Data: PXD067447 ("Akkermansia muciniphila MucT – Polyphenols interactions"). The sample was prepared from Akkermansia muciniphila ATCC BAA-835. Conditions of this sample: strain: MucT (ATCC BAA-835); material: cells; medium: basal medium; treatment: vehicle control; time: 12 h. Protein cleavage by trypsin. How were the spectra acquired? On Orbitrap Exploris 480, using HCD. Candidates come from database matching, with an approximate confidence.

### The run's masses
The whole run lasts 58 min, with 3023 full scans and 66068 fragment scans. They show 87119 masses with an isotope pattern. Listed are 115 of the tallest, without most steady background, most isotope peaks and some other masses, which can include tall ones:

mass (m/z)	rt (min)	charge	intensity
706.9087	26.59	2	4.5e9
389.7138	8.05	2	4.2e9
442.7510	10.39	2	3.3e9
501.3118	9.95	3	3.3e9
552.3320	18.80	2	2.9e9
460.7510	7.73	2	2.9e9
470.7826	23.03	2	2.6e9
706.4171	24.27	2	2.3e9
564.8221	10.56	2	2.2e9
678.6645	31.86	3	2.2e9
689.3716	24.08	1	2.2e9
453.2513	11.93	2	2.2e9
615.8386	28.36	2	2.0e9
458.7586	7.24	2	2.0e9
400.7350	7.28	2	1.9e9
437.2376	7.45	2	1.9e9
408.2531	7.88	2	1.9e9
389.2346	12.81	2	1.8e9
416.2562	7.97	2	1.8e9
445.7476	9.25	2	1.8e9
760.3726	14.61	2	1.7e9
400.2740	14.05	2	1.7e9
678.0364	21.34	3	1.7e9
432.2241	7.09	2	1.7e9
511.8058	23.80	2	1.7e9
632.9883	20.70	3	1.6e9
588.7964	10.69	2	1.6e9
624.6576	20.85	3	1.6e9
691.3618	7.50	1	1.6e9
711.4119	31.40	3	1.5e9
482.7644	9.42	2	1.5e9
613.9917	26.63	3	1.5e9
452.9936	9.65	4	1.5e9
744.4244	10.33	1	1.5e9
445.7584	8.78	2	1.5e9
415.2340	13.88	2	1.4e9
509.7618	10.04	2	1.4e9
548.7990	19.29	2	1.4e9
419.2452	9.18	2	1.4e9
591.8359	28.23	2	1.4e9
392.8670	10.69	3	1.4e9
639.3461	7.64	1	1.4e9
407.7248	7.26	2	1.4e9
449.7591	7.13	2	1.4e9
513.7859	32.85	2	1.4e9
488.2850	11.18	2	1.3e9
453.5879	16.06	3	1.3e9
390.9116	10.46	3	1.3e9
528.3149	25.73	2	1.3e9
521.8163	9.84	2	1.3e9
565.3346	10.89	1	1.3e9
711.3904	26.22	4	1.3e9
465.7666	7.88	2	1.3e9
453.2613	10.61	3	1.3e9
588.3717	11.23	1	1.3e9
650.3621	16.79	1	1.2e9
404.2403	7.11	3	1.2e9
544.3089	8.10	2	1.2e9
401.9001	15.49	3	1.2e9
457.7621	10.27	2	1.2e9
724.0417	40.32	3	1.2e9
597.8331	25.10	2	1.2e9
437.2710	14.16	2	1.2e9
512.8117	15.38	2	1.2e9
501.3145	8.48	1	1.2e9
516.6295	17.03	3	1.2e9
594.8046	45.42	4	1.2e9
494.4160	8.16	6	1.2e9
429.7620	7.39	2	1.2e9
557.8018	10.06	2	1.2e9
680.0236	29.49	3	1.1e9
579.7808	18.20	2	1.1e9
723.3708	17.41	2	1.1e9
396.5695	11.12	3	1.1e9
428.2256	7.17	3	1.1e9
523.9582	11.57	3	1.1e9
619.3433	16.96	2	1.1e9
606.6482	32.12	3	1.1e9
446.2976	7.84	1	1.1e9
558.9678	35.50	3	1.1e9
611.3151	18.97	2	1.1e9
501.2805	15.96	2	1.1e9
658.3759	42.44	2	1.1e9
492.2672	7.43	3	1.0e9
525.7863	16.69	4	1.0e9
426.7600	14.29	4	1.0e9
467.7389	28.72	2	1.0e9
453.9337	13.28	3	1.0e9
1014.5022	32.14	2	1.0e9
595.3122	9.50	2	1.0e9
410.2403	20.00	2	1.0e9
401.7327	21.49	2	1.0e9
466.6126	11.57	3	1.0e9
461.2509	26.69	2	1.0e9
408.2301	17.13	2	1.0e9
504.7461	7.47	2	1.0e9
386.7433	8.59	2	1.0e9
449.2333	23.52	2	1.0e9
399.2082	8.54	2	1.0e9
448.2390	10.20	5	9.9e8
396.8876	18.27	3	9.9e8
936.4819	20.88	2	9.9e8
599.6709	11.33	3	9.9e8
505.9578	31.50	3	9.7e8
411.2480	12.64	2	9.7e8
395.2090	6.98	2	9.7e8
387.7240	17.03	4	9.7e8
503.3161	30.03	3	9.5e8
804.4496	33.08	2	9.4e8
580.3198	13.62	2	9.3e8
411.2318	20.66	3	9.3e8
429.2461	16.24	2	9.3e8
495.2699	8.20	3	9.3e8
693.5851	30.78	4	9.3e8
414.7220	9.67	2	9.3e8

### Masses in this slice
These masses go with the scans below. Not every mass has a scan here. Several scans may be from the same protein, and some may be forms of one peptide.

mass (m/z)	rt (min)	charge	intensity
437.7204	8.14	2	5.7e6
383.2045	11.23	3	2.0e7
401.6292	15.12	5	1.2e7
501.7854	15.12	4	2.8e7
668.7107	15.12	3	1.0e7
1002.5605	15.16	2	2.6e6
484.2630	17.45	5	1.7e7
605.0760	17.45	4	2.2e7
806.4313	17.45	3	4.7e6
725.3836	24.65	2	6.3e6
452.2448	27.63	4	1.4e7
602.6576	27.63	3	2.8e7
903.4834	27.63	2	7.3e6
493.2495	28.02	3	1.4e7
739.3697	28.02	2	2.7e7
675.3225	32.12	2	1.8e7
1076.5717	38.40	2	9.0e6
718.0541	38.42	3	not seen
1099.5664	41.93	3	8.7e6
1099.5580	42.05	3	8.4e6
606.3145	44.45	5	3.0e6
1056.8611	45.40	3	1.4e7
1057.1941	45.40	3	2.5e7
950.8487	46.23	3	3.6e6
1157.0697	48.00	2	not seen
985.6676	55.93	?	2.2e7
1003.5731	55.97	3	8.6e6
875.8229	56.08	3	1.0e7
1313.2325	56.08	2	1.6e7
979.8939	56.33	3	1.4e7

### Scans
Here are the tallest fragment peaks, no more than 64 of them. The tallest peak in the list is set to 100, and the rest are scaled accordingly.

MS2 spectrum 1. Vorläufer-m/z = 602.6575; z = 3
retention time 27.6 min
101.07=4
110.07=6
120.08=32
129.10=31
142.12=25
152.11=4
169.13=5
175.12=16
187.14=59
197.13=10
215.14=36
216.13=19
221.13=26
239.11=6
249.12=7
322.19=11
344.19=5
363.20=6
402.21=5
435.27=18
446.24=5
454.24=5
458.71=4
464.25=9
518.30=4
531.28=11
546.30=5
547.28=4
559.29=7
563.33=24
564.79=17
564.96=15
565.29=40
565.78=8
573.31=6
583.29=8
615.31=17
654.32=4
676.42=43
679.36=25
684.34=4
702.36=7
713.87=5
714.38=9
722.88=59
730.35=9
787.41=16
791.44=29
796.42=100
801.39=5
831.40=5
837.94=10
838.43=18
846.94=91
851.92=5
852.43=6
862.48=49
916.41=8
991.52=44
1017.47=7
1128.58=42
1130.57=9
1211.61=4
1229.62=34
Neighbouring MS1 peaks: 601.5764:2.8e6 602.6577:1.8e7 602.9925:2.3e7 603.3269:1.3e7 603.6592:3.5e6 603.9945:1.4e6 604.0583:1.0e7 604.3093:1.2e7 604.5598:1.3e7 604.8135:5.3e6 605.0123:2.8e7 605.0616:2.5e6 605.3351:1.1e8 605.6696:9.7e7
Annotated peaks:
175.12,y(1)
322.19,y(2)
435.27,y(3)
563.33,y(4)
676.42,y(5)
791.44,y(6)
862.48,y(7)
991.52,y(8)
1128.58,y(9)
564.79,y(9)^2
1229.62,y(10)
615.31,y(10)^2
679.36,y(11)^2
722.88,y(12)^2
796.42,y(13)^2
531.28,y(13)^3
846.94,y(14)^2
564.96,y(14)^3
215.14,b(2)
1211.61,y(10)-H2O
713.87,y(12)-H2O^2
787.41,y(13)-H2O^2
837.94,y(14)-H2O^2
838.43,y(14)-NH3^2
197.13,b(2)-H2O
344.19,b(3)-H2O
187.14,a(2)
216.13,internal SK
221.13,internal TF-CO
239.11,internal TH
249.12,internal TF
363.20,internal FSK
454.24,internal SKTH
464.25,internal TFSK
101.07,imm. Q
110.07,imm. H
120.08,imm. F
714.38,y(12)-H2O^2 M+1
Peptide matches:
1. ITFSKTHEADLQLFR (confidence 99%)
Source protein: starch synthase (Amuc_1869, B2UN72)

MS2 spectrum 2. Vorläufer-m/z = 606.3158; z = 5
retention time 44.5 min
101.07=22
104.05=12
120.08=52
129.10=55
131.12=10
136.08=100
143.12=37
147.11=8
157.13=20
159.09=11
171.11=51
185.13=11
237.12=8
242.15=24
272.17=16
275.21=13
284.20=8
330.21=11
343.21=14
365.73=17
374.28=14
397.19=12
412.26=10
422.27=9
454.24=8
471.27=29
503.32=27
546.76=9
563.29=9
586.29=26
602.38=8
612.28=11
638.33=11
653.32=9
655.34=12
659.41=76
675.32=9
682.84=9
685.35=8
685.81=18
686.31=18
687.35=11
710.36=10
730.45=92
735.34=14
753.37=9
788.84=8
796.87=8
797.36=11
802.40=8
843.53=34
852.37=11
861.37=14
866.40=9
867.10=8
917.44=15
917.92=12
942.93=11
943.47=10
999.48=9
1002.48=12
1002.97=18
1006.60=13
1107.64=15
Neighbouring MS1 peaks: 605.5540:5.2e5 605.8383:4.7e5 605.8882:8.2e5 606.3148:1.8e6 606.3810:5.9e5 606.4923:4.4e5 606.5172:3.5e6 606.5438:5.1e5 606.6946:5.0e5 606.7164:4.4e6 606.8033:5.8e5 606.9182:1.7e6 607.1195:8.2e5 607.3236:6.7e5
Annotated peaks:
147.11,y(1)
275.21,y(2)
374.28,y(3)
503.32,y(4)
602.38,y(5)
659.41,y(6)
330.21,y(6)^2
730.45,y(7)
365.73,y(7)^2
843.53,y(8)
422.27,y(8)^2
1006.60,y(9)
1107.64,y(10)
171.11,b(2)
284.20,b(3)
412.26,b(4)
655.34,b(6)
802.40,b(7)
917.44,b(8)
129.10,y(1)-H2O
1002.48,b(17)-H2O^2
1002.97,b(17)-NH3^2
143.12,a(2)
157.13,internal AL-CO
185.13,internal AL
242.15,internal LQ
101.07,imm. Q
104.05,imm. M
120.08,imm. F
136.08,imm. Y
159.09,imm. W
Peptide matches:
1. VALQQDFDIIHAHDWMTYLAGVEVKK (confidence 99%)
Source protein: starch synthase (Amuc_1869, B2UN72)

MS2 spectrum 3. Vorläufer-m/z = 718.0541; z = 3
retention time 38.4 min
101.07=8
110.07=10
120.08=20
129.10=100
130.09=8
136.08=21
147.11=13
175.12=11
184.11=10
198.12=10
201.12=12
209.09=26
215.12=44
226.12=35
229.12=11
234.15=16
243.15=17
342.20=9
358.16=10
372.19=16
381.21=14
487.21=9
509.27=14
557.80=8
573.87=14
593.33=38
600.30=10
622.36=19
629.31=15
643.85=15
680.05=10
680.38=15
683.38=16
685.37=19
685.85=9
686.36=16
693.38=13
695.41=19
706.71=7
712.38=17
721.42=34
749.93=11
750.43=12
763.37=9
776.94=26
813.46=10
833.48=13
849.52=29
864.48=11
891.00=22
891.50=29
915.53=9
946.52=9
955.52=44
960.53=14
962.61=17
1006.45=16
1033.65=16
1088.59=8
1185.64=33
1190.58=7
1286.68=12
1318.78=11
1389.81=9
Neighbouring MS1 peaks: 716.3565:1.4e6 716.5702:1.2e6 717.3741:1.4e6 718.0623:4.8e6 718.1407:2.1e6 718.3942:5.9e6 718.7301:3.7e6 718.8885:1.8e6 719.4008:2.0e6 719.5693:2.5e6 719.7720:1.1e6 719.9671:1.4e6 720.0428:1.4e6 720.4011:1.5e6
Annotated peaks:
147.11,y(1)
234.15,y(2)
381.21,y(3)
509.27,y(4)
622.36,y(5)
721.42,y(6)
849.52,y(7)
962.61,y(8)
1033.65,y(9)
573.87,y(10)^2
1318.78,y(12)
1389.81,y(13)
695.41,y(13)^2
776.94,y(14)^2
833.48,y(15)^2
891.00,y(16)^2
955.52,y(17)^2
680.05,y(18)^3
243.15,b(2)
372.19,b(3)
487.21,b(4)
600.30,b(5)
763.37,b(6)
1006.45,b(9)
1190.58,b(11)
129.10,y(1)-H2O
130.09,y(1)-NH3
946.52,y(17)-H2O^2
226.12,b(2)-NH3
813.46,b(15)-H2O^2
712.38,precursor-NH3^3
201.12,internal DL-CO
229.12,internal DL
101.07,imm. Q
120.08,imm. F
136.08,imm. Y
680.38,y(18)^3 M+1
891.50,y(16)^2 M+1
Peptide matches:
1. NKEDLYAGDLALKVIQFSK (confidence 90%)
Source protein: starch synthase (Amuc_1869, B2UN72)

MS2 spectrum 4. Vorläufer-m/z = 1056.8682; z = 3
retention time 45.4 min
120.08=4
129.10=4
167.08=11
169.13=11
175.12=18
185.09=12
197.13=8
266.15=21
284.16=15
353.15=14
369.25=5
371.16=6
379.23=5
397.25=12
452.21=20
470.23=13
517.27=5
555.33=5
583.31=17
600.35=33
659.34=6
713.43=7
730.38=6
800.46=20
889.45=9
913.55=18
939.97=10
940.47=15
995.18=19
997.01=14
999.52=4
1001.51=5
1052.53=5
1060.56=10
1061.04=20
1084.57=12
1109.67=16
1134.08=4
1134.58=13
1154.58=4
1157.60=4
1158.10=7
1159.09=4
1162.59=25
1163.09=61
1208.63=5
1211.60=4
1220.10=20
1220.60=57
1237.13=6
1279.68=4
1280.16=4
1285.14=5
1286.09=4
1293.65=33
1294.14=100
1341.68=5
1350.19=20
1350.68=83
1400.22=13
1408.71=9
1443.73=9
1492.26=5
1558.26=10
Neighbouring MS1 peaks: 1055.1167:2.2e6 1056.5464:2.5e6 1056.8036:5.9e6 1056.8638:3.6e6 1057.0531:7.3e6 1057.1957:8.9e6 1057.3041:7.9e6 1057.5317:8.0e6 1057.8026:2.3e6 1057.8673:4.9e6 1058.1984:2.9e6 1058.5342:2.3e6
Annotated peaks:
175.12,y(1)
517.27,y(4)
889.45,y(15)^2
939.97,y(16)^2
1060.56,y(18)^2
1134.08,y(19)^2
1162.59,y(20)^2
1220.10,y(21)^2
1350.19,y(23)^2
371.16,b(4)
470.23,b(5)
583.31,b(6)
730.38,b(7)
1211.60,y(21)-NH3^2
353.15,b(4)-H2O
452.21,b(5)-H2O
266.15,internal PSV-H2O
284.16,internal PSV
397.25,internal PSVL
659.34,internal PSVLFD
120.08,imm. F
940.47,y(16)^2 M+1
1163.09,y(20)^2 M+1
1220.60,y(21)^2 M+1
Peptide matches:
1. ADPSVLFDGFQLTGLNNVSYREVEQVDR (confidence 90%)
Source protein: starch synthase (Amuc_1869, B2UN72)
Probable second peptide in the scan: AWAGERPVSILTDDETVRGIFTGIDDQGNPVLSLPAGTVR/4 at m/z 1056.55, with y(6) 600.35, y(7) 713.43, y(8) 800.46, y(9) 913.55, y(11) 1109.67

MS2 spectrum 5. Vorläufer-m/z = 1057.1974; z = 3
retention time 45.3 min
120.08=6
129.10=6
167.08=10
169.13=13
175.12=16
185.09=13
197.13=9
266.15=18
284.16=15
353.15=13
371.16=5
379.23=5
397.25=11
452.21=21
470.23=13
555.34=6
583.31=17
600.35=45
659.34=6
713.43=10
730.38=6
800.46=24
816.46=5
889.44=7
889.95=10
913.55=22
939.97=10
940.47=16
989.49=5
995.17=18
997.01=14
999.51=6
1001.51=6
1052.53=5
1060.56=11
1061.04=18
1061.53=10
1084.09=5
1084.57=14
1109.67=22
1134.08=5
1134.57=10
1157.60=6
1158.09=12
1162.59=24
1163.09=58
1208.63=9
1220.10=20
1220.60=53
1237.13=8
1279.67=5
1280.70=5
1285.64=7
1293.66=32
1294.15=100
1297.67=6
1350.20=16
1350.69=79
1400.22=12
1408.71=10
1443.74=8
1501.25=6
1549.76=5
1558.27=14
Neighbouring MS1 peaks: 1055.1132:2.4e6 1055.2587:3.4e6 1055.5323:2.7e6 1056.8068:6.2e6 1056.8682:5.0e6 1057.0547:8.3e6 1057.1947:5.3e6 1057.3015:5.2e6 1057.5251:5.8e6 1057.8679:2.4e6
Annotated peaks:
175.12,y(1)
889.95,y(15)^2
940.47,y(16)^2
997.01,y(17)^2
1061.04,y(18)^2
1134.57,y(19)^2
1163.09,y(20)^2
1220.60,y(21)^2
1294.15,y(22)^2
1350.69,y(23)^2
1400.22,y(24)^2
1443.74,y(25)^2
995.17,y(26)^3
1549.76,y(27)^2
371.16,b(4)
470.23,b(5)
583.31,b(6)
730.38,b(7)
1052.53,y(18)-NH3^2
1285.64,y(22)-NH3^2
353.15,b(4)-H2O
452.21,b(5)-H2O
167.08,internal PS-H2O
185.09,internal PS
397.25,internal PSVL
120.08,imm. F
Peptide matches:
1. ADPSVLFDGFQLTGLNN(deam)VSYREVEQVDR (confidence 30%)
2. ADPSVLFDGFQLTGLN(deam)NVSYREVEQVDR (confidence 25%)
3. ADPSVLFDGFQLTGLNNVSYREVEQ(deam)VDR (confidence 25%)
4. another sequence or form (confidence 20%)
The doubt is over which residue is modified.
Source protein: starch synthase (Amuc_1869, B2UN72), if the peptide is right

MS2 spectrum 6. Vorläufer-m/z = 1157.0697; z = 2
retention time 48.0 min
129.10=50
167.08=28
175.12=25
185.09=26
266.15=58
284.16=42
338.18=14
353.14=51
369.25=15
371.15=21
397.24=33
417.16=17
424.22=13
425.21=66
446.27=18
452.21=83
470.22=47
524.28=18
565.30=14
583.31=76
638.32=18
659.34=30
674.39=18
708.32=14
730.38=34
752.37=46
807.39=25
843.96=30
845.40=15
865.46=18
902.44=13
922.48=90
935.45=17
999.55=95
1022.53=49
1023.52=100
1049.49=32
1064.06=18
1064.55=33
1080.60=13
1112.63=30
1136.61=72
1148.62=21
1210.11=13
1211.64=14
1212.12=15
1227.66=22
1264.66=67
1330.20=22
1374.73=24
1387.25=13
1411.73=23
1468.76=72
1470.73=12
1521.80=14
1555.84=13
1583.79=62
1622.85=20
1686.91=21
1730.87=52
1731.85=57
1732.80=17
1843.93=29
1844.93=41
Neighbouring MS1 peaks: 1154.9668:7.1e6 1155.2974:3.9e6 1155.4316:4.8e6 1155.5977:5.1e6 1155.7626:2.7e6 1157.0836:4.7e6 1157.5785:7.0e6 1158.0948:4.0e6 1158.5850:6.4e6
Compared with scan 4, the neutral mass is about 855.46 Da lighter. The peaks in common include that scan's b(4), b(5), b(6), b(7) and y(1).
Annotated peaks:
175.12,y(1)
338.18,y(2)
425.21,y(3)
524.28,y(4)
638.32,y(5)
752.37,y(6)
865.46,y(7)
922.48,y(8)
1023.52,y(9)
1136.61,y(10)
1264.66,y(11)
1411.73,y(12)
1468.76,y(13)
1583.79,y(14)
1730.87,y(15)
1843.93,y(16)
1064.06,y(19)^2
371.15,b(4)
470.22,b(5)
583.31,b(6)
730.38,b(7)
845.40,b(8)
1049.49,b(10)
353.14,b(4)-H2O
452.21,b(5)-H2O
565.30,b(6)-H2O
167.08,internal PS-H2O
185.09,internal PS
266.15,internal PSV-H2O
284.16,internal PSV
397.24,internal PSVL
659.34,internal PSVLFD
1844.93,y(16) M+1
Peptide matches:
1. ADPSVLFDGFQLTGLNNVSYR (confidence 90%)
Source protein: starch synthase (Amuc_1869, B2UN72)
Probable second peptide in the scan: TDAEYKVQNPDGTMGKITFFDIPLDLDSIAR/3 at m/z 1157.58, with b(4) 417.16, y(4) 446.27, y(6) 674.39, b(6) 708.32, b(7) 807.39, b(8) 935.45, y(9) 999.55, y(10) 1112.63, y(11) 1227.66, y(12) 1374.73, y(13) 1521.80, y(14) 1622.85

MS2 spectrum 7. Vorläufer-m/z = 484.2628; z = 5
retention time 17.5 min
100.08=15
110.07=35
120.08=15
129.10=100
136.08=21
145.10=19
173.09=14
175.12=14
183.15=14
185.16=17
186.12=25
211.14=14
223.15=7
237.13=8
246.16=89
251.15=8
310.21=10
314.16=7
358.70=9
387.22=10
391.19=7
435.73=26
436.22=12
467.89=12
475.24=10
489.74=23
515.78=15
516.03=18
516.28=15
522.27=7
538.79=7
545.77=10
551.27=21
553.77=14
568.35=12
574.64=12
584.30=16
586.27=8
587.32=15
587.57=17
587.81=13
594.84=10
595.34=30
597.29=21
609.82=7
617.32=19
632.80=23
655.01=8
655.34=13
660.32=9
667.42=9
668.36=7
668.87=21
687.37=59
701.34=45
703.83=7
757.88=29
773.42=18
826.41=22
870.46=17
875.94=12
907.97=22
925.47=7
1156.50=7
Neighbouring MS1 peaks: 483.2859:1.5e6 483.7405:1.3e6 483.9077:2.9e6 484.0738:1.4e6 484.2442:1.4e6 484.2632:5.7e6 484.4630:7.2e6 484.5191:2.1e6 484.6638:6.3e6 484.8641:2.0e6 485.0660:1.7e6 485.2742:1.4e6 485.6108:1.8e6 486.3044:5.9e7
Annotated peaks:
175.12,y(1)
246.16,y(2)
358.70,y(7)^2
489.74,y(9)^2
553.77,y(10)^2
597.29,y(11)^2
632.80,y(12)^2
701.34,y(13)^2
467.89,y(13)^3
757.88,y(14)^2
826.41,y(15)^2
551.27,y(15)^3
875.94,y(16)^2
584.30,y(16)^3
925.47,y(17)^2
617.32,y(17)^3
655.01,y(18)^3
687.37,y(19)^3
173.09,b(2)
568.35,b(6)
667.42,b(7)
145.10,a(2)
183.15,internal PL-CO
186.12,internal GK
211.14,internal PL
223.15,internal HL-CO
237.13,internal VH
251.15,internal HL
310.21,internal PLV
110.07,imm. H
120.08,imm. F
655.34,y(18)^3 M+1
Peptide matches:
1. ATGKPLVVHLHASQFDRAGADAR (confidence 99%)
Source protein: starch synthase (Amuc_1869, B2UN72)

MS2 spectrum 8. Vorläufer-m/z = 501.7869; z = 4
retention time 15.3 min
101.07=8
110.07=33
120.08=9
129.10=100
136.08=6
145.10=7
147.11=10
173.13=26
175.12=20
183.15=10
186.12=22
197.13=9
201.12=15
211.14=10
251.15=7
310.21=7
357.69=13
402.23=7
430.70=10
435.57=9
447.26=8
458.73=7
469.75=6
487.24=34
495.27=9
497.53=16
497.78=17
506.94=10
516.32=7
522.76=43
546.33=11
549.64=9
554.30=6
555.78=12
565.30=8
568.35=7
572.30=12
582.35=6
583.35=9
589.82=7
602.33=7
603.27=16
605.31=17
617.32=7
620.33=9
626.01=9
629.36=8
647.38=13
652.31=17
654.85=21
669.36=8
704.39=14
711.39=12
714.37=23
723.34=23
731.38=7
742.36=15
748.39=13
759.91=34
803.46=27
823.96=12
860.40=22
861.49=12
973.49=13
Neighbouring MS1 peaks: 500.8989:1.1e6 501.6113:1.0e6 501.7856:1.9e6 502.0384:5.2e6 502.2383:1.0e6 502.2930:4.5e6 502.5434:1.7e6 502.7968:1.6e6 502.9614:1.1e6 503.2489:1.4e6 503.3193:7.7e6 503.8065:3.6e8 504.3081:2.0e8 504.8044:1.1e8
Annotated peaks:
175.12,y(1)
652.31,y(5)
723.34,y(6)
860.40,y(7)
430.70,y(7)^2
973.49,y(8)
487.24,y(8)^2
555.78,y(9)^2
605.31,y(10)^2
654.85,y(11)^2
711.39,y(12)^2
759.91,y(13)^2
506.94,y(13)^3
823.96,y(14)^2
549.64,y(14)^3
602.33,y(16)^3
626.01,y(17)^3
583.35,b(6)
516.32,b(10)^2
497.53,precursor-NH3^4
310.21,internal PLV
101.07,imm. Q
110.07,imm. H
120.08,imm. F
497.78,precursor-NH3^4 M+1
Peptide matches:
1. KATGKPLVVHLHASQFDR (confidence 99%)
Source protein: starch synthase (Amuc_1869, B2UN72)

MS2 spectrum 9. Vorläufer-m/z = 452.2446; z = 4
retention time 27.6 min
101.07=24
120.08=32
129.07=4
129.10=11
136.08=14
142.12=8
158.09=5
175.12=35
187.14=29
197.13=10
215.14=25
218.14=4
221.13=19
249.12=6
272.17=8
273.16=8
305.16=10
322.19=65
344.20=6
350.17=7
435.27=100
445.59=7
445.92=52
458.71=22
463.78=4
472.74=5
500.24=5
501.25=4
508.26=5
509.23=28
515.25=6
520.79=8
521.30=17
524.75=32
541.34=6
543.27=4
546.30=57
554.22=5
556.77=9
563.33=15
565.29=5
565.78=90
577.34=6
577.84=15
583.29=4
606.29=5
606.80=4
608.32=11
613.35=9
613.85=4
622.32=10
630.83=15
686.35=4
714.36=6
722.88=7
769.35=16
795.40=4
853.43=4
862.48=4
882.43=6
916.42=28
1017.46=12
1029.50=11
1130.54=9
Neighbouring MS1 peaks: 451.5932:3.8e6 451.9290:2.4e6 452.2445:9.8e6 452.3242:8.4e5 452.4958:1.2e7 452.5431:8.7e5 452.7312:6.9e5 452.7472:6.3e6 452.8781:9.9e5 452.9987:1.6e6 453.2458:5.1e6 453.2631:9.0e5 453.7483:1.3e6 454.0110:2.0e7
Same neutral mass as scan 1, at another charge and at about the same time. Shared peaks include scan 1's b(2), y(1), y(2), y(3), y(4), y(7) and y(12)^2.
Annotated peaks:
175.12,y(1)
322.19,y(2)
435.27,y(3)
218.14,y(3)^2
563.33,y(4)
862.48,y(7)
722.88,y(12)^2
215.14,b(2)
577.34,b(5)
472.74,b(8)^2
508.26,b(9)^2
1130.54,b(10)
565.78,b(10)^2
622.32,b(11)^2
686.35,b(12)^2
158.09,y(1)-NH3
305.16,y(2)-NH3
546.30,y(4)-NH3
606.80,y(10)-NH3^2
714.36,y(12)-NH3^2
197.13,b(2)-H2O
344.20,b(3)-H2O
556.77,b(10)-H2O^2
187.14,a(2)
221.13,internal TF-CO
249.12,internal TF
101.07,imm. Q
120.08,imm. F
Peptide matches:
1. ITFSKTHEADLQLFR (confidence 99%)
Source protein: starch synthase (Amuc_1869, B2UN72)

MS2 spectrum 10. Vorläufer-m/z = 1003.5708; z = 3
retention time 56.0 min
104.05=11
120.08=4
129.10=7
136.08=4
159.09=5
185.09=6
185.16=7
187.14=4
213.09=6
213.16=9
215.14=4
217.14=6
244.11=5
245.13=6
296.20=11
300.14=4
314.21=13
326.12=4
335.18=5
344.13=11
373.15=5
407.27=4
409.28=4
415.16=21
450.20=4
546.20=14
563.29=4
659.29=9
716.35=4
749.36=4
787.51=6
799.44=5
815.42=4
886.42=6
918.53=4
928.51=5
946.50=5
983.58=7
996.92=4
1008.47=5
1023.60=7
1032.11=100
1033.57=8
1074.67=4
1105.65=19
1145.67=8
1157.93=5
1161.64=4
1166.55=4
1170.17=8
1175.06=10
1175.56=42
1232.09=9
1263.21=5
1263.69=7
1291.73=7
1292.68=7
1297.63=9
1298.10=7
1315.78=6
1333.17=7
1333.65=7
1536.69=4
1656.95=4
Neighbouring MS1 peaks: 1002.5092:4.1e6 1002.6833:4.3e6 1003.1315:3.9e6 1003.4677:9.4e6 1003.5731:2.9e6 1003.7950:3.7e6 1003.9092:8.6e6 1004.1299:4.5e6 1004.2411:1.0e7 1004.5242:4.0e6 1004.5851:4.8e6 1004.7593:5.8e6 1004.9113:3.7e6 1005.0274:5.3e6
Annotated peaks:
787.51,y(8)
1145.67,y(11)
1315.78,y(13)
1656.95,y(17)
983.58,y(20)^2
1032.11,y(21)^2
1105.65,y(22)^2
1170.17,y(23)^2
1263.21,y(24)^2
1291.73,y(25)^2
213.16,b(2)
314.21,b(3)
799.44,b(7)
946.50,b(8)
129.10,y(1)-H2O
1023.60,y(21)-NH3^2
1161.64,y(23)-NH3^2
296.20,b(3)-H2O
409.28,b(4)-H2O
928.51,b(8)-H2O
185.16,a(2)
187.14,internal LT-CO
215.14,internal LT
217.14,internal FP-CO
244.11,internal GW
245.13,internal FP
373.15,internal GWE
407.27,internal PPLV
120.08,imm. F
159.09,imm. W
Peptide matches:
1. VLTLGWEFPPLVNGGLGIAC(pam)LGLSKALAK (confidence 40%)
2. another sequence or form (confidence 60%)
Source protein: starch synthase (Amuc_1869, B2UN72), if the peptide is right

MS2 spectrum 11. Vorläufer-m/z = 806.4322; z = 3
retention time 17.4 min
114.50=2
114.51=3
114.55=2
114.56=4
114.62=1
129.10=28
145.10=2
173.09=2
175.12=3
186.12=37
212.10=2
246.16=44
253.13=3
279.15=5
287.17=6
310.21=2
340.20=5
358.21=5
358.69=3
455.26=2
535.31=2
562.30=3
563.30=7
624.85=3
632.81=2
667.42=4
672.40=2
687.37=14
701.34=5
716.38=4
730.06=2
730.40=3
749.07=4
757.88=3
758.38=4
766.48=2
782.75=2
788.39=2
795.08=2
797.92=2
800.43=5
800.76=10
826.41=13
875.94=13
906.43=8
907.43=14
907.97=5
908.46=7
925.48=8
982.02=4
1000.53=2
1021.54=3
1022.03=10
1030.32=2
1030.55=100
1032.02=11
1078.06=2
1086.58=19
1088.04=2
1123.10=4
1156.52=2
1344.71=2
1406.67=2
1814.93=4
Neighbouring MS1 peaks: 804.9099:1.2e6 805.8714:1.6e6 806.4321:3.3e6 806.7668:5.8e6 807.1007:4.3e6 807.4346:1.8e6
The same neutral mass as scan 7, in a different charge state and at about the same time. Recurring here: scan 7's y(2), y(7)^2, y(12)^2, y(13)^2, y(14)^2, y(15)^2, y(16)^2 and y(17)^2.
Annotated peaks:
175.12,y(1)
246.16,y(2)
716.38,y(7)
358.69,y(7)^2
632.81,y(12)^2
701.34,y(13)^2
757.88,y(14)^2
826.41,y(15)^2
875.94,y(16)^2
925.48,y(17)^2
982.02,y(18)^2
1030.55,y(19)^2
730.06,y(20)^3
1123.10,y(21)^2
749.07,y(21)^3
782.75,y(22)^3
173.09,b(2)
358.21,b(4)
455.26,b(5)
667.42,b(7)
766.48,b(8)
1086.58,b(21)^2
1021.54,y(19)-H2O^2
1022.03,y(19)-NH3^2
212.10,b(3)-H2O
340.20,b(4)-H2O
1078.06,b(21)-NH3^2
145.10,a(2)
800.43,precursor-H2O^3
800.76,precursor-NH3^3
186.12,internal GK
287.17,internal TGK
310.21,internal PLV
730.40,y(20)^3 M+1
758.38,y(14)^2 M+1
Peptide matches:
1. ATGKPLVVHLHASQFDRAGADAR (confidence 99%)
Source protein: starch synthase (Amuc_1869, B2UN72)

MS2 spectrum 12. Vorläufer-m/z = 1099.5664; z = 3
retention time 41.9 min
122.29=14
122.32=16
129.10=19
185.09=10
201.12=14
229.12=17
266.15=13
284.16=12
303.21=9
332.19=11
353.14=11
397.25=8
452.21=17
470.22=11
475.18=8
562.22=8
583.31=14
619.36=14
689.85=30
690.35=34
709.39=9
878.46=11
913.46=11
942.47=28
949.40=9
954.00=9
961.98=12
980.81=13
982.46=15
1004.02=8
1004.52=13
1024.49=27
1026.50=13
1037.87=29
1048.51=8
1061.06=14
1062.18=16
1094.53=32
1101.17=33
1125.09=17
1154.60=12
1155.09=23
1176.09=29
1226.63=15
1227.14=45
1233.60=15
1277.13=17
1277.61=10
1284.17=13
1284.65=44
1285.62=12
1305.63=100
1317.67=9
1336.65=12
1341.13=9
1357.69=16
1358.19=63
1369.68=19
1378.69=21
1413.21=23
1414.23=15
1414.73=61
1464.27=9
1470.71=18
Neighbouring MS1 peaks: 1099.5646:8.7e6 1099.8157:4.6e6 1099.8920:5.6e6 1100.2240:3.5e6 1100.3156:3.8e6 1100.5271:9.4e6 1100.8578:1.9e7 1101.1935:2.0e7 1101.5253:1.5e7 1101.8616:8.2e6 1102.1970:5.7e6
Compared with scan 4, the neutral mass is about 128.09 Da heavier. The peaks in common include scan 4's b(5) and b(6). Shifted by that mass, divided by the ion's charge: that scan's y(1) to 303.21 (y(2) here), y(16)^2 to 1004.02 (y(17)^2 here), y(20)^2 to 1226.63 (y(21)^2 here), y(23)^2 to 1414.23 (y(24)^2 here).
Annotated peaks:
303.21,y(2)
1004.02,y(17)^2
1226.63,y(21)^2
1357.69,y(23)^2
1414.23,y(24)^2
470.22,b(5)
583.31,b(6)
129.10,y(1)-H2O
353.14,b(4)-H2O
452.21,b(5)-H2O
1004.52,y(17)^2 M+1
Peptide matches:
1. ADPSVLFDGFQLTGLNNVSYREVEQVDRK (confidence 60%)
2. another sequence or form (confidence 40%)
Source protein: starch synthase (Amuc_1869, B2UN72), if the peptide is right
Probable second peptide in the scan: DLMDSKGSDSLVEALRMDSSVNTGGDMLLSR/3 at m/z 1100.52, with b(2) 229.12, b(4) 475.18, b(5) 562.22, y(5) 619.36, y(13) 1336.65

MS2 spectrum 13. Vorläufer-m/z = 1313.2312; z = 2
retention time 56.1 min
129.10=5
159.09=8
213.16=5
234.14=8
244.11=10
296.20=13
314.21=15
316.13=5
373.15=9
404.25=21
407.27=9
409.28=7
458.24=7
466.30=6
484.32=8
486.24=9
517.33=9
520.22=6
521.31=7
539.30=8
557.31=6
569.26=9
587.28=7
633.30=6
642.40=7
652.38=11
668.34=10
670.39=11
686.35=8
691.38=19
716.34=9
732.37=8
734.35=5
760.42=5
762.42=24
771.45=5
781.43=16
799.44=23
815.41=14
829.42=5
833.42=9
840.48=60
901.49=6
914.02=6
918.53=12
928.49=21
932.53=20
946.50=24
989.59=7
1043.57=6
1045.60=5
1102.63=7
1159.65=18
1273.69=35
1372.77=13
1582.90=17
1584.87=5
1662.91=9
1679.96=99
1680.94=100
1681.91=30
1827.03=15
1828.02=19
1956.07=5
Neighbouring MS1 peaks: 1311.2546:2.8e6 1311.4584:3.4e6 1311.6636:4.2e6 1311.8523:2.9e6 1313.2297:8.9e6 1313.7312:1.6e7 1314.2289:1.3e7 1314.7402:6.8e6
Annotated peaks:
234.14,y(2)
404.25,y(4)
517.33,y(5)
691.38,y(6)
762.42,y(7)
932.53,y(9)
1045.60,y(10)
1102.63,y(11)
1159.65,y(12)
1273.69,y(13)
1372.77,y(14)
1582.90,y(16)
1679.96,y(17)
840.48,y(17)^2
1827.03,y(18)
914.02,y(18)^2
1956.07,y(19)
213.16,b(2)
314.21,b(3)
484.32,b(5)
670.39,b(6)
799.44,b(7)
946.50,b(8)
1043.57,b(9)
129.10,y(1)-H2O
1662.91,y(17)-NH3
296.20,b(3)-H2O
409.28,b(4)-H2O
466.30,b(5)-H2O
652.38,b(6)-H2O
781.43,b(7)-H2O
928.49,b(8)-H2O
642.40,a(6)
244.11,internal GW
316.13,internal WE
373.15,internal GWE
407.27,internal PPLV
458.24,internal TLGW
486.24,internal LGWE
520.22,internal GWEF
521.31,internal PPLVN
159.09,imm. W
1828.02,y(18) M+1
Peptide matches:
1. VLTLGWEFPPLVNGGLGIAC(pam)LGLSK (confidence 90%)
Source protein: starch synthase (Amuc_1869, B2UN72)

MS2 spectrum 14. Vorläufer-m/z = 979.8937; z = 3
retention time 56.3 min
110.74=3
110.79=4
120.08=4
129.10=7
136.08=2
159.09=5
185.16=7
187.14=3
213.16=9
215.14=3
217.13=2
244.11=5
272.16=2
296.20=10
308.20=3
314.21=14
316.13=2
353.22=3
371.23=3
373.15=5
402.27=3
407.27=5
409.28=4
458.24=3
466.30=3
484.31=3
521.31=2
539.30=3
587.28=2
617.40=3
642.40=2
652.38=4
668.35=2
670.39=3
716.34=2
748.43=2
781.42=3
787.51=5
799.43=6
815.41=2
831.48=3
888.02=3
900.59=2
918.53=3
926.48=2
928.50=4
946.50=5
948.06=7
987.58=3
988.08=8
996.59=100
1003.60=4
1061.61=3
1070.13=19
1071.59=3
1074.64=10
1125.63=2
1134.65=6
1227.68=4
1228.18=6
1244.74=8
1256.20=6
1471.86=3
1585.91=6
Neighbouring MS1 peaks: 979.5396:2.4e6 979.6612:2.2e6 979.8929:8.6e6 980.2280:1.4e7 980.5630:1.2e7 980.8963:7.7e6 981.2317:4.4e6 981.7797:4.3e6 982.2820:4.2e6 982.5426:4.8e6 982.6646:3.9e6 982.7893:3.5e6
Relative to scan 13, this peptide measures about 312.21 Da heavier. Shared peaks include scan 13's b(2), b(3), b(5), b(6), b(7) and b(8). Shifted by that mass: scan 13's y(6) to 1003.60 (y(10) here), y(7) to 1074.64 (y(11) here), y(9) to 1244.74 (y(13) here), y(12) to 1471.86 (y(16) here), y(13) to 1585.91 (y(17) here).
Annotated peaks:
402.27,y(4)
617.40,y(6)
787.51,y(8)
900.59,y(9)
1003.60,y(10)
1074.64,y(11)
1244.74,y(13)
1471.86,y(16)
1585.91,y(17)
948.06,y(20)^2
996.59,y(21)^2
1070.13,y(22)^2
1134.65,y(23)^2
1227.68,y(24)^2
1256.20,y(25)^2
213.16,b(2)
314.21,b(3)
484.31,b(5)
670.39,b(6)
799.43,b(7)
946.50,b(8)
129.10,y(1)-H2O
987.58,y(21)-H2O^2
988.08,y(21)-NH3^2
1061.61,y(22)-NH3^2
1125.63,y(23)-H2O^2
296.20,b(3)-H2O
409.28,b(4)-H2O
466.30,b(5)-H2O
652.38,b(6)-H2O
781.42,b(7)-H2O
928.50,b(8)-H2O
185.16,a(2)
642.40,a(6)
187.14,internal LT-CO
215.14,internal LT
244.11,internal GW
272.16,internal TLG
308.20,internal PPL
316.13,internal WE
371.23,internal LGLS
373.15,internal GWE
407.27,internal PPLV
458.24,internal TLGW
521.31,internal PPLVN
120.08,imm. F
159.09,imm. W
1228.18,y(24)^2 M+1
Peptide matches:
1. VLTLGWEFPPLVNGGLGIACLGLSKALAK (confidence 99%)
Source protein: starch synthase (Amuc_1869, B2UN72)

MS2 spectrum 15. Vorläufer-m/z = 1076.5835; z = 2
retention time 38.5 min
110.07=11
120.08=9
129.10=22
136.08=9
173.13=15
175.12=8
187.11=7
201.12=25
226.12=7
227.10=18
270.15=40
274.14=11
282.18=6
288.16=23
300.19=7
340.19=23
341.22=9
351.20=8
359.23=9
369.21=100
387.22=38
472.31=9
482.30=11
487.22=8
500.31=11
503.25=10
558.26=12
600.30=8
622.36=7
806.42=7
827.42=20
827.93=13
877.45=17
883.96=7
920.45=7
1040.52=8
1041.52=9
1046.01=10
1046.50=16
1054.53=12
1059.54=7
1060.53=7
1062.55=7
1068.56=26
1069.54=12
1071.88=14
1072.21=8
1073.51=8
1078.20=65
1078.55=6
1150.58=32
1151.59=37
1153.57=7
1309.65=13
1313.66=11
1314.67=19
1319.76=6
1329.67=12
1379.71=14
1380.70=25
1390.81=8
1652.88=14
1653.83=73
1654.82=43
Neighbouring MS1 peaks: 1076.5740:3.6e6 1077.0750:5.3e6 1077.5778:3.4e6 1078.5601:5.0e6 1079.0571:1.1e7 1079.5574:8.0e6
Same neutral mass as scan 3, in a different charge state and at about the same time. Shared peaks include that scan's b(4), b(5) and y(5).
Annotated peaks:
622.36,y(5)
487.22,b(4)
600.30,b(5)
129.10,y(1)-H2O
226.12,b(2)-NH3
120.08,imm. F
136.08,imm. Y
Peptide matches:
1. NKEDLYAGDLALKVIQFSK (confidence 60%)
2. another sequence or form (confidence 40%)
Source protein: starch synthase (Amuc_1869, B2UN72), if the peptide is right
Probable second peptide in the scan: SISVIPEIYPGQSVSLHAPSA/2 at m/z 1076.57, with b(2) 201.12, y(3) 274.14, b(3) 288.16, b(4) 387.22, b(5) 500.31, y(12) 1150.58

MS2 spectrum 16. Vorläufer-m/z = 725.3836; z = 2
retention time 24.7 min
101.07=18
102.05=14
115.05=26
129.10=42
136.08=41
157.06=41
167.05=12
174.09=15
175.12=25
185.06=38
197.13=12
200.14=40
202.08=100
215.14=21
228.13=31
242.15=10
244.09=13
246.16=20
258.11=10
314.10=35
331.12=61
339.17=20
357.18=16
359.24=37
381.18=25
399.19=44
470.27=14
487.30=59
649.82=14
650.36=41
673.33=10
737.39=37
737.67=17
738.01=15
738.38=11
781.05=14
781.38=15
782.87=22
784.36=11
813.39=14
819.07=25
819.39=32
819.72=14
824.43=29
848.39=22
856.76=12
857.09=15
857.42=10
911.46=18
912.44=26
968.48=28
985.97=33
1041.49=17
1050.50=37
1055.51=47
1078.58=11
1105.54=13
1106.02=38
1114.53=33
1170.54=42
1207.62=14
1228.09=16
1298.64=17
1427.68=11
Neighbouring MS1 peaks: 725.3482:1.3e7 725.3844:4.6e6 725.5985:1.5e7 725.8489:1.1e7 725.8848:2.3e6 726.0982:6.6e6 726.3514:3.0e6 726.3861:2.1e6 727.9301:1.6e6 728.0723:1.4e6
Annotated peaks:
1078.58,y(10)
1207.62,y(11)
129.10,y(1)-H2O
102.05,imm. E
136.08,imm. Y
Peptide matches:
1. NKEDLYAGDLALK (confidence 60%)
2. NEGLDSHVPRAVR (confidence 5%)
3. another sequence or form (confidence 35%)
The fragments do not clearly separate these candidates.
Source protein: starch synthase (Amuc_1869, B2UN72), if the peptide is right
Probable second peptide in the scan: SNEINLQEFKMHEKDSGSSSYQIAR/4 at m/z 725.34, with y(1) 175.12, b(2) 202.08, y(2) 246.16, b(3) 331.12, y(3) 359.24, y(4) 487.30, y(5) 650.36, y(6) 737.39, y(7) 824.43, y(8) 911.46, y(9) 968.48, y(10) 1055.51, y(11) 1170.54, y(12) 1298.64, y(13) 1427.68

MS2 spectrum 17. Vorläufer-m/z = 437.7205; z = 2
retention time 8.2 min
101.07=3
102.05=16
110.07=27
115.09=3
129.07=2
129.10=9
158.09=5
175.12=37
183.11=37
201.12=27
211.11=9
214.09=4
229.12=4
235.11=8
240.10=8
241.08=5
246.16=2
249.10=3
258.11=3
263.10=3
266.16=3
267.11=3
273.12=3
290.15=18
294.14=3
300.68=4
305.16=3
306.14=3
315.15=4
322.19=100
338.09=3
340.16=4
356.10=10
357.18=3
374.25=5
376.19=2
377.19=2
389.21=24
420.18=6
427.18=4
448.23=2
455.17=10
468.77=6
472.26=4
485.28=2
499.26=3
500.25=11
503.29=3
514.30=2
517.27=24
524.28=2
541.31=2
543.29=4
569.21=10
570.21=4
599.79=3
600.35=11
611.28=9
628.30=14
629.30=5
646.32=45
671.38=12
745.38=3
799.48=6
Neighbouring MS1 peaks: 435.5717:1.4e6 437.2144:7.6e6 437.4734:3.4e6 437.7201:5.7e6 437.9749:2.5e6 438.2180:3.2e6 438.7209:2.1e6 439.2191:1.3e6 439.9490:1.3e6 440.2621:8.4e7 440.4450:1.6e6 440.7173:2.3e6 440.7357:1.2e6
Annotated peaks:
175.12,y(1)
290.15,y(2)
389.21,y(3)
517.27,y(4)
646.32,y(5)
745.38,y(6)
229.12,b(2)
158.09,y(1)-NH3
273.12,y(2)-NH3
499.26,y(4)-H2O
500.25,y(4)-NH3
628.30,y(5)-H2O
315.15,y(5)-NH3^2
211.11,b(2)-H2O
102.05,a(1)
201.12,a(2)
240.10,internal EQ-H2O
258.11,internal EQ
357.18,internal VEQ
101.07,imm. Q
Peptide matches:
1. EVEQVDR (confidence 90%)
Source protein: starch synthase (Amuc_1869, B2UN72)

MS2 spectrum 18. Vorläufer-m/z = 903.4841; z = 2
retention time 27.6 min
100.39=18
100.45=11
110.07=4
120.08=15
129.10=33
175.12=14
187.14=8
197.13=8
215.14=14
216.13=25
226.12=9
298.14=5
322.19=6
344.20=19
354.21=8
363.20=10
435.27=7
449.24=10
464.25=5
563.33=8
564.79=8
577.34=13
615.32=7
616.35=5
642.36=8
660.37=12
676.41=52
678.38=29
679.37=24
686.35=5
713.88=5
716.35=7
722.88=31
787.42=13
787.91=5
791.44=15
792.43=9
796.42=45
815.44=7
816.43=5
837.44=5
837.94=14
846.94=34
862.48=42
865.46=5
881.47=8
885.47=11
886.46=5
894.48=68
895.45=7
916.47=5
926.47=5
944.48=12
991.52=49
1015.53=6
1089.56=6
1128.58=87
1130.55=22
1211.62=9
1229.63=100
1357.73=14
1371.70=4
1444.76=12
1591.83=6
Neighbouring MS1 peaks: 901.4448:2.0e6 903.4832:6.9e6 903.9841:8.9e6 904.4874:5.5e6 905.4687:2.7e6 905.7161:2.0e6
The same neutral mass as scan 1, at another charge and at about the same time. Shared peaks include scan 1's y(9), y(9)^2, y(10), y(10)^2, y(11)^2, y(12)^2, y(13)^2 and y(14)^2.
Annotated peaks:
175.12,y(1)
322.19,y(2)
435.27,y(3)
563.33,y(4)
676.41,y(5)
791.44,y(6)
862.48,y(7)
991.52,y(8)
1128.58,y(9)
564.79,y(9)^2
1229.63,y(10)
615.32,y(10)^2
1357.73,y(11)
679.37,y(11)^2
1444.76,y(12)
722.88,y(12)^2
1591.83,y(13)
796.42,y(13)^2
846.94,y(14)^2
215.14,b(2)
449.24,b(4)
577.34,b(5)
678.38,b(6)
815.44,b(7)
944.48,b(8)
1015.53,b(9)
1130.55,b(10)
1371.70,b(12)
686.35,b(12)^2
816.43,b(14)^2
1211.62,y(10)-H2O
713.88,y(12)-H2O^2
787.91,y(13)-NH3^2
837.94,y(14)-H2O^2
197.13,b(2)-H2O
344.20,b(3)-H2O
660.37,b(6)-H2O
926.47,b(8)-H2O
187.14,a(2)
894.48,precursor-H2O^2
216.13,internal SK
363.20,internal FSK
464.25,internal TFSK
110.07,imm. H
120.08,imm. F
Peptide matches:
1. ITFSKTHEADLQLFR (confidence 99%)
Source protein: starch synthase (Amuc_1869, B2UN72)

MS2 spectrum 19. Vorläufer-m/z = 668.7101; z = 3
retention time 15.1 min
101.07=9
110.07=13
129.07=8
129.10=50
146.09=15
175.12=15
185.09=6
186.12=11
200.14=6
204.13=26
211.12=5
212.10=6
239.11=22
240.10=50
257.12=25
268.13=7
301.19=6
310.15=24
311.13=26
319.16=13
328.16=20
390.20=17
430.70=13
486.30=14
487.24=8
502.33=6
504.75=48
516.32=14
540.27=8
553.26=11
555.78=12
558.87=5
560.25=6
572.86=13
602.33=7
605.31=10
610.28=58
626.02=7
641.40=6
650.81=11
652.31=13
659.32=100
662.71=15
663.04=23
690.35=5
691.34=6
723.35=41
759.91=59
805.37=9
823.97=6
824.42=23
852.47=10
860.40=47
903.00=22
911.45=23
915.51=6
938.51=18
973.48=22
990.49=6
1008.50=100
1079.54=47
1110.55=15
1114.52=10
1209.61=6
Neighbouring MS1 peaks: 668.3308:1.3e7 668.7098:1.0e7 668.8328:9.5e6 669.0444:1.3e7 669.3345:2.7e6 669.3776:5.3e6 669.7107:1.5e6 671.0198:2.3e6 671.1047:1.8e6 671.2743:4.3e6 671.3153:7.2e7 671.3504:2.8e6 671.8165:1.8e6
Same neutral mass as scan 8, at another charge and at about the same time. Recurring here: scan 8's y(7)^2, y(8), y(9)^2, y(10)^2, y(13)^2, y(14)^2, y(16)^3 and y(17)^3.
Annotated peaks:
175.12,y(1)
652.31,y(5)
860.40,y(7)
430.70,y(7)^2
973.48,y(8)
1110.55,y(9)
555.78,y(9)^2
1209.61,y(10)
605.31,y(10)^2
759.91,y(13)^2
823.97,y(14)^2
852.47,y(15)^2
903.00,y(16)^2
602.33,y(16)^3
938.51,y(17)^2
626.02,y(17)^3
200.14,b(2)
301.19,b(3)
486.30,b(5)
516.32,b(10)^2
572.86,b(11)^2
641.40,b(12)^2
915.51,b(17)^2
662.71,precursor-H2O^3
663.04,precursor-NH3^3
101.07,imm. Q
110.07,imm. H
Peptide matches:
1. KATGKPLVVHLHASQFDR (confidence 99%)
Source protein: starch synthase (Amuc_1869, B2UN72)
Probable second peptide in the scan: QQAPSTIGYADGK/2 at m/z 668.33, with y(2) 204.13, b(2) 257.12, y(3) 319.16, b(3) 328.16, y(4) 390.20, y(5) 553.26, y(6) 610.28, y(8) 824.42, y(9) 911.45, y(10) 1008.50, y(11) 1079.54

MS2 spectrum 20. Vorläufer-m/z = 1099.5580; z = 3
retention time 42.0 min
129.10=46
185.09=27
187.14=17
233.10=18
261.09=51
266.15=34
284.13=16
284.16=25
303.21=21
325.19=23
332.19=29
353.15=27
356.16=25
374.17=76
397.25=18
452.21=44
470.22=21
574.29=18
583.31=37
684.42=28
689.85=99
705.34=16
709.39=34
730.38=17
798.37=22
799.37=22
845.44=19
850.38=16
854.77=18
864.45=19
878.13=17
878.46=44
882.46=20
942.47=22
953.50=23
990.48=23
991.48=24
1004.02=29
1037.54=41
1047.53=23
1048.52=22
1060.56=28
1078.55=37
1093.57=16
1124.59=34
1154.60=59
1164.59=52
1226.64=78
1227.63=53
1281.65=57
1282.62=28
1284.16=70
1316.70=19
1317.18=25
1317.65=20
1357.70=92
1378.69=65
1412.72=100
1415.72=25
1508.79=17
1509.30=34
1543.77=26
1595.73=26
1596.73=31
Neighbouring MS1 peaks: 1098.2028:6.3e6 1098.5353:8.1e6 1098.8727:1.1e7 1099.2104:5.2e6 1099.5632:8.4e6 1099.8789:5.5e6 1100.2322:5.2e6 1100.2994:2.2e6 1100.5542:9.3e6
Compared with scan 4, the neutral mass is about 128.07 Da heavier. The peaks in common include scan 4's b(5), b(6) and b(7). Moved by the same mass, divided by the ion's charge: scan 4's y(15)^2 to 953.50 (y(16)^2 here), y(16)^2 to 1004.02 (y(17)^2 here), y(18)^2 to 1124.59 (y(19)^2 here), y(20)^2 to 1226.64 (y(21)^2 here), y(21)^2 to 1284.16 (y(22)^2 here).
Annotated peaks:
303.21,y(2)
953.50,y(16)^2
1004.02,y(17)^2
1060.56,y(18)^2
1124.59,y(19)^2
1226.64,y(21)^2
1284.16,y(22)^2
1357.70,y(23)^2
1037.54,y(27)^3
284.13,b(3)
470.22,b(5)
583.31,b(6)
730.38,b(7)
129.10,y(1)-H2O
353.15,b(4)-H2O
452.21,b(5)-H2O
1543.77,b(15)-H2O
1317.65,b(24)-H2O^2
1093.57,precursor-H2O^3
266.15,internal PSV-H2O
284.16,internal PSV
397.25,internal PSVL
Peptide matches:
1. ADPSVLFDGFQLTGLNNVSYREVEQVDRK (confidence 90%)
Source protein: starch synthase (Amuc_1869, B2UN72)

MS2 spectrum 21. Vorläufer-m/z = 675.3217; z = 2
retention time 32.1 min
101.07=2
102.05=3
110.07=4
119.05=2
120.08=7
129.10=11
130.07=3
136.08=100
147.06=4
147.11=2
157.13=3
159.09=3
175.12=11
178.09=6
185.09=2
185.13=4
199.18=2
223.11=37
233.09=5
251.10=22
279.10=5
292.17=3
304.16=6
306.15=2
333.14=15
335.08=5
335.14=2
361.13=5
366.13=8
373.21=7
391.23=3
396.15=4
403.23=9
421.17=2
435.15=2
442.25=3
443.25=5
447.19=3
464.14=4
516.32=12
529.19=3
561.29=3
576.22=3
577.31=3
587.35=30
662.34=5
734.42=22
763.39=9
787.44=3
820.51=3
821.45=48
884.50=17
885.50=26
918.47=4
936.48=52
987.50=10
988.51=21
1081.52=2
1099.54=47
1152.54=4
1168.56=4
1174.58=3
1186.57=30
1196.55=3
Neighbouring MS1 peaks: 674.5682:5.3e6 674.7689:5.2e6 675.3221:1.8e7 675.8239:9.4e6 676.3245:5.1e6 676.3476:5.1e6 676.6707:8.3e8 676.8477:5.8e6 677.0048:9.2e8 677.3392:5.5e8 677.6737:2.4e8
Annotated peaks:
175.12,y(1)
304.16,y(2)
403.23,y(3)
516.32,y(4)
587.35,y(5)
734.42,y(6)
821.45,y(7)
936.48,y(8)
1099.54,y(9)
1186.57,y(10)
251.10,b(2)
918.47,y(8)-H2O
1081.52,y(9)-H2O
1168.56,y(10)-H2O
233.09,b(2)-H2O
396.15,b(3)-H2O
223.11,a(2)
157.13,internal AL-CO
185.13,internal AL
279.10,internal YD
306.15,internal SFA
366.13,internal SYD
421.17,internal DSFA
102.05,imm. E
120.08,imm. F
136.08,imm. Y
Peptide matches:
1. YSYDSFALVER (confidence 99%)
Source protein: starch synthase (Amuc_1869, B2UN72)

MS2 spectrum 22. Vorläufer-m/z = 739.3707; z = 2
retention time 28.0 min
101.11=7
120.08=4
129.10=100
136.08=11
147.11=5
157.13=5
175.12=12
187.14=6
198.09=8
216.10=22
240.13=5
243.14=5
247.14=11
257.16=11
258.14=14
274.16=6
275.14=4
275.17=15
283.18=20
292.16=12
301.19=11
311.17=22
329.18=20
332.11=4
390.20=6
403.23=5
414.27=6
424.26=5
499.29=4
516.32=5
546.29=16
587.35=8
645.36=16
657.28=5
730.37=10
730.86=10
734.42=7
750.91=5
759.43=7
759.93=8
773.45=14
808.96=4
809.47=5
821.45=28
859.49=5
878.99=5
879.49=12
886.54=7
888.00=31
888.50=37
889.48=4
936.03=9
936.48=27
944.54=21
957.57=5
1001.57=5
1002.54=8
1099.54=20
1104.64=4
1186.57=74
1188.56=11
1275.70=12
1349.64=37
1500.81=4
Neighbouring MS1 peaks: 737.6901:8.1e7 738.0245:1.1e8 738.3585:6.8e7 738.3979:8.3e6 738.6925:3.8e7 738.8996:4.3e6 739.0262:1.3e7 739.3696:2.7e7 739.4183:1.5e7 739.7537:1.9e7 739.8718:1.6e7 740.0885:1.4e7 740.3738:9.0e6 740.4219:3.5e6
Relative to scan 21, this peptide measures about 128.10 Da heavier. Recurring here: scan 21's y(3), y(4), y(5), y(6), y(7), y(8), y(9) and y(10).
Annotated peaks:
175.12,y(1)
403.23,y(3)
516.32,y(4)
587.35,y(5)
734.42,y(6)
821.45,y(7)
936.48,y(8)
1099.54,y(9)
1186.57,y(10)
1349.64,y(11)
292.16,b(2)
499.29,y(4)-NH3
274.16,b(2)-H2O
275.14,b(2)-NH3
101.11,a(1)
730.37,precursor-H2O^2
730.86,precursor-NH3^2
120.08,imm. F
136.08,imm. Y
Peptide matches:
1. KYSYDSFALVER (confidence 99%)
Source protein: starch synthase (Amuc_1869, B2UN72)
Probable second peptide in the scan: GGTILGTVNKGNFAIKVGVDQK/3 at m/z 739.42, with y(1) 147.11, b(3) 216.10, y(2) 275.17, b(4) 329.18, y(3) 390.20, y(5) 546.29, y(6) 645.36, y(7) 773.45, y(8) 886.54, y(9) 957.57, y(10) 1104.64, y(12) 1275.70

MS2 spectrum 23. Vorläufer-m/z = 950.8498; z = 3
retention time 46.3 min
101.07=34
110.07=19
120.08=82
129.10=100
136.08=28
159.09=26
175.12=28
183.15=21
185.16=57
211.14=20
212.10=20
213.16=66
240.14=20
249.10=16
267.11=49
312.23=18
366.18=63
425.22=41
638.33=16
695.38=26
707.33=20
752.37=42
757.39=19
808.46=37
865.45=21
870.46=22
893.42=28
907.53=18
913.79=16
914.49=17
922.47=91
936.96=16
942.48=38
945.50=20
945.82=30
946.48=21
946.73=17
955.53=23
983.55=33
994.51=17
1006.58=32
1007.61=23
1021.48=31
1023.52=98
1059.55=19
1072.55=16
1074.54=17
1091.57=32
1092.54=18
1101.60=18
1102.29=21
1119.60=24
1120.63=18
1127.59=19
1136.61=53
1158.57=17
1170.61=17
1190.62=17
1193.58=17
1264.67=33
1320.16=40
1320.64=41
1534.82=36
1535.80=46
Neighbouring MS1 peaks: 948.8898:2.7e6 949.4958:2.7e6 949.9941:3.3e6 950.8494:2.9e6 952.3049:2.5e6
Annotated peaks:
175.12,y(1)
425.22,y(3)
638.33,y(5)
752.37,y(6)
865.45,y(7)
922.47,y(8)
1023.52,y(9)
1136.61,y(10)
1264.67,y(11)
213.16,b(2)
312.23,b(3)
907.53,b(9)
955.53,b(18)-H2O^2
185.16,a(2)
101.07,imm. Q
120.08,imm. F
136.08,imm. Y
Peptide matches:
1. VIVPKADPSVLFDGFQLTGLNNVSYR via the M+1 peak (confidence 99%)
Source protein: starch synthase (Amuc_1869, B2UN72)

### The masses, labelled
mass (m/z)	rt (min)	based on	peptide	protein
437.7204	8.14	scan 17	EVEQVDR	starch synthase (B2UN72)
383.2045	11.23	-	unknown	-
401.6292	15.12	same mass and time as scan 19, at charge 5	KATGKPLVVHLHASQFDR	starch synthase (B2UN72)
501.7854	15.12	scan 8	KATGKPLVVHLHASQFDR	starch synthase (B2UN72)
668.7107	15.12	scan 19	KATGKPLVVHLHASQFDR	starch synthase (B2UN72)
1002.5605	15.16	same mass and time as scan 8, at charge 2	KATGKPLVVHLHASQFDR	starch synthase (B2UN72)
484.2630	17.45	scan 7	ATGKPLVVHLHASQFDRAGADAR	starch synthase (B2UN72)
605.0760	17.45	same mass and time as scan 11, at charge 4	ATGKPLVVHLHASQFDRAGADAR	starch synthase (B2UN72)
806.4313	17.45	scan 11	ATGKPLVVHLHASQFDRAGADAR	starch synthase (B2UN72)
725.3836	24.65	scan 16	NKEDLYAGDLALK (uncertain)	starch synthase (B2UN72), if the peptide is right
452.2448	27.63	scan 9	ITFSKTHEADLQLFR	starch synthase (B2UN72)
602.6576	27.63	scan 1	ITFSKTHEADLQLFR	starch synthase (B2UN72)
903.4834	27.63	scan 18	ITFSKTHEADLQLFR	starch synthase (B2UN72)
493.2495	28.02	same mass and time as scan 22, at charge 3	KYSYDSFALVER	starch synthase (B2UN72)
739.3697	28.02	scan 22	KYSYDSFALVER	starch synthase (B2UN72)
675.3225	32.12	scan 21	YSYDSFALVER	starch synthase (B2UN72)
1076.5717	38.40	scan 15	NKEDLYAGDLALKVIQFSK (uncertain)	starch synthase (B2UN72), if the peptide is right
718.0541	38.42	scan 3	NKEDLYAGDLALKVIQFSK	starch synthase (B2UN72)
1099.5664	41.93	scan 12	ADPSVLFDGFQLTGLNNVSYREVEQVDRK (uncertain)	starch synthase (B2UN72), if the peptide is right
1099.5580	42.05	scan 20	ADPSVLFDGFQLTGLNNVSYREVEQVDRK	starch synthase (B2UN72)
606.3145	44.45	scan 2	VALQQDFDIIHAHDWMTYLAGVEVKK	starch synthase (B2UN72)
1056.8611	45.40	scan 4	ADPSVLFDGFQLTGLNNVSYREVEQVDR	starch synthase (B2UN72)
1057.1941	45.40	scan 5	ADPSVLFDGFQLTGLNN(deam)VSYREVEQVDR (only a guess)	starch synthase (B2UN72), if the peptide is right
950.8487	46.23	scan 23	VIVPKADPSVLFDGFQLTGLNNVSYR via the M+1 peak	starch synthase (B2UN72)
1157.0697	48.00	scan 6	ADPSVLFDGFQLTGLNNVSYR	starch synthase (B2UN72)
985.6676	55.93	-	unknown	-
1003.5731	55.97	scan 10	VLTLGWEFPPLVNGGLGIAC(pam)LGLSKALAK (only a guess)	starch synthase (B2UN72), if the peptide is right
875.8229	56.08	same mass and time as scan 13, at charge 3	VLTLGWEFPPLVNGGLGIAC(pam)LGLSK	starch synthase (B2UN72)
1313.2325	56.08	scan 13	VLTLGWEFPPLVNGGLGIAC(pam)LGLSK	starch synthase (B2UN72)
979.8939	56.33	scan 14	VLTLGWEFPPLVNGGLGIACLGLSKALAK	starch synthase (B2UN72)

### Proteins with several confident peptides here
- Scans 1, 2, 3, 4, 6, 7, 8, 9, 11, 13, 14, 17, 18, 19, 20, 21, 22 and 23: 14 peptides of starch synthase (Amuc_1869, B2UN72). These scans cover residues 6-34, 40-84, 110-143 and 148-196 of its 432 residues. Scans 5, 10, 12, 15 and 16 may belong here too.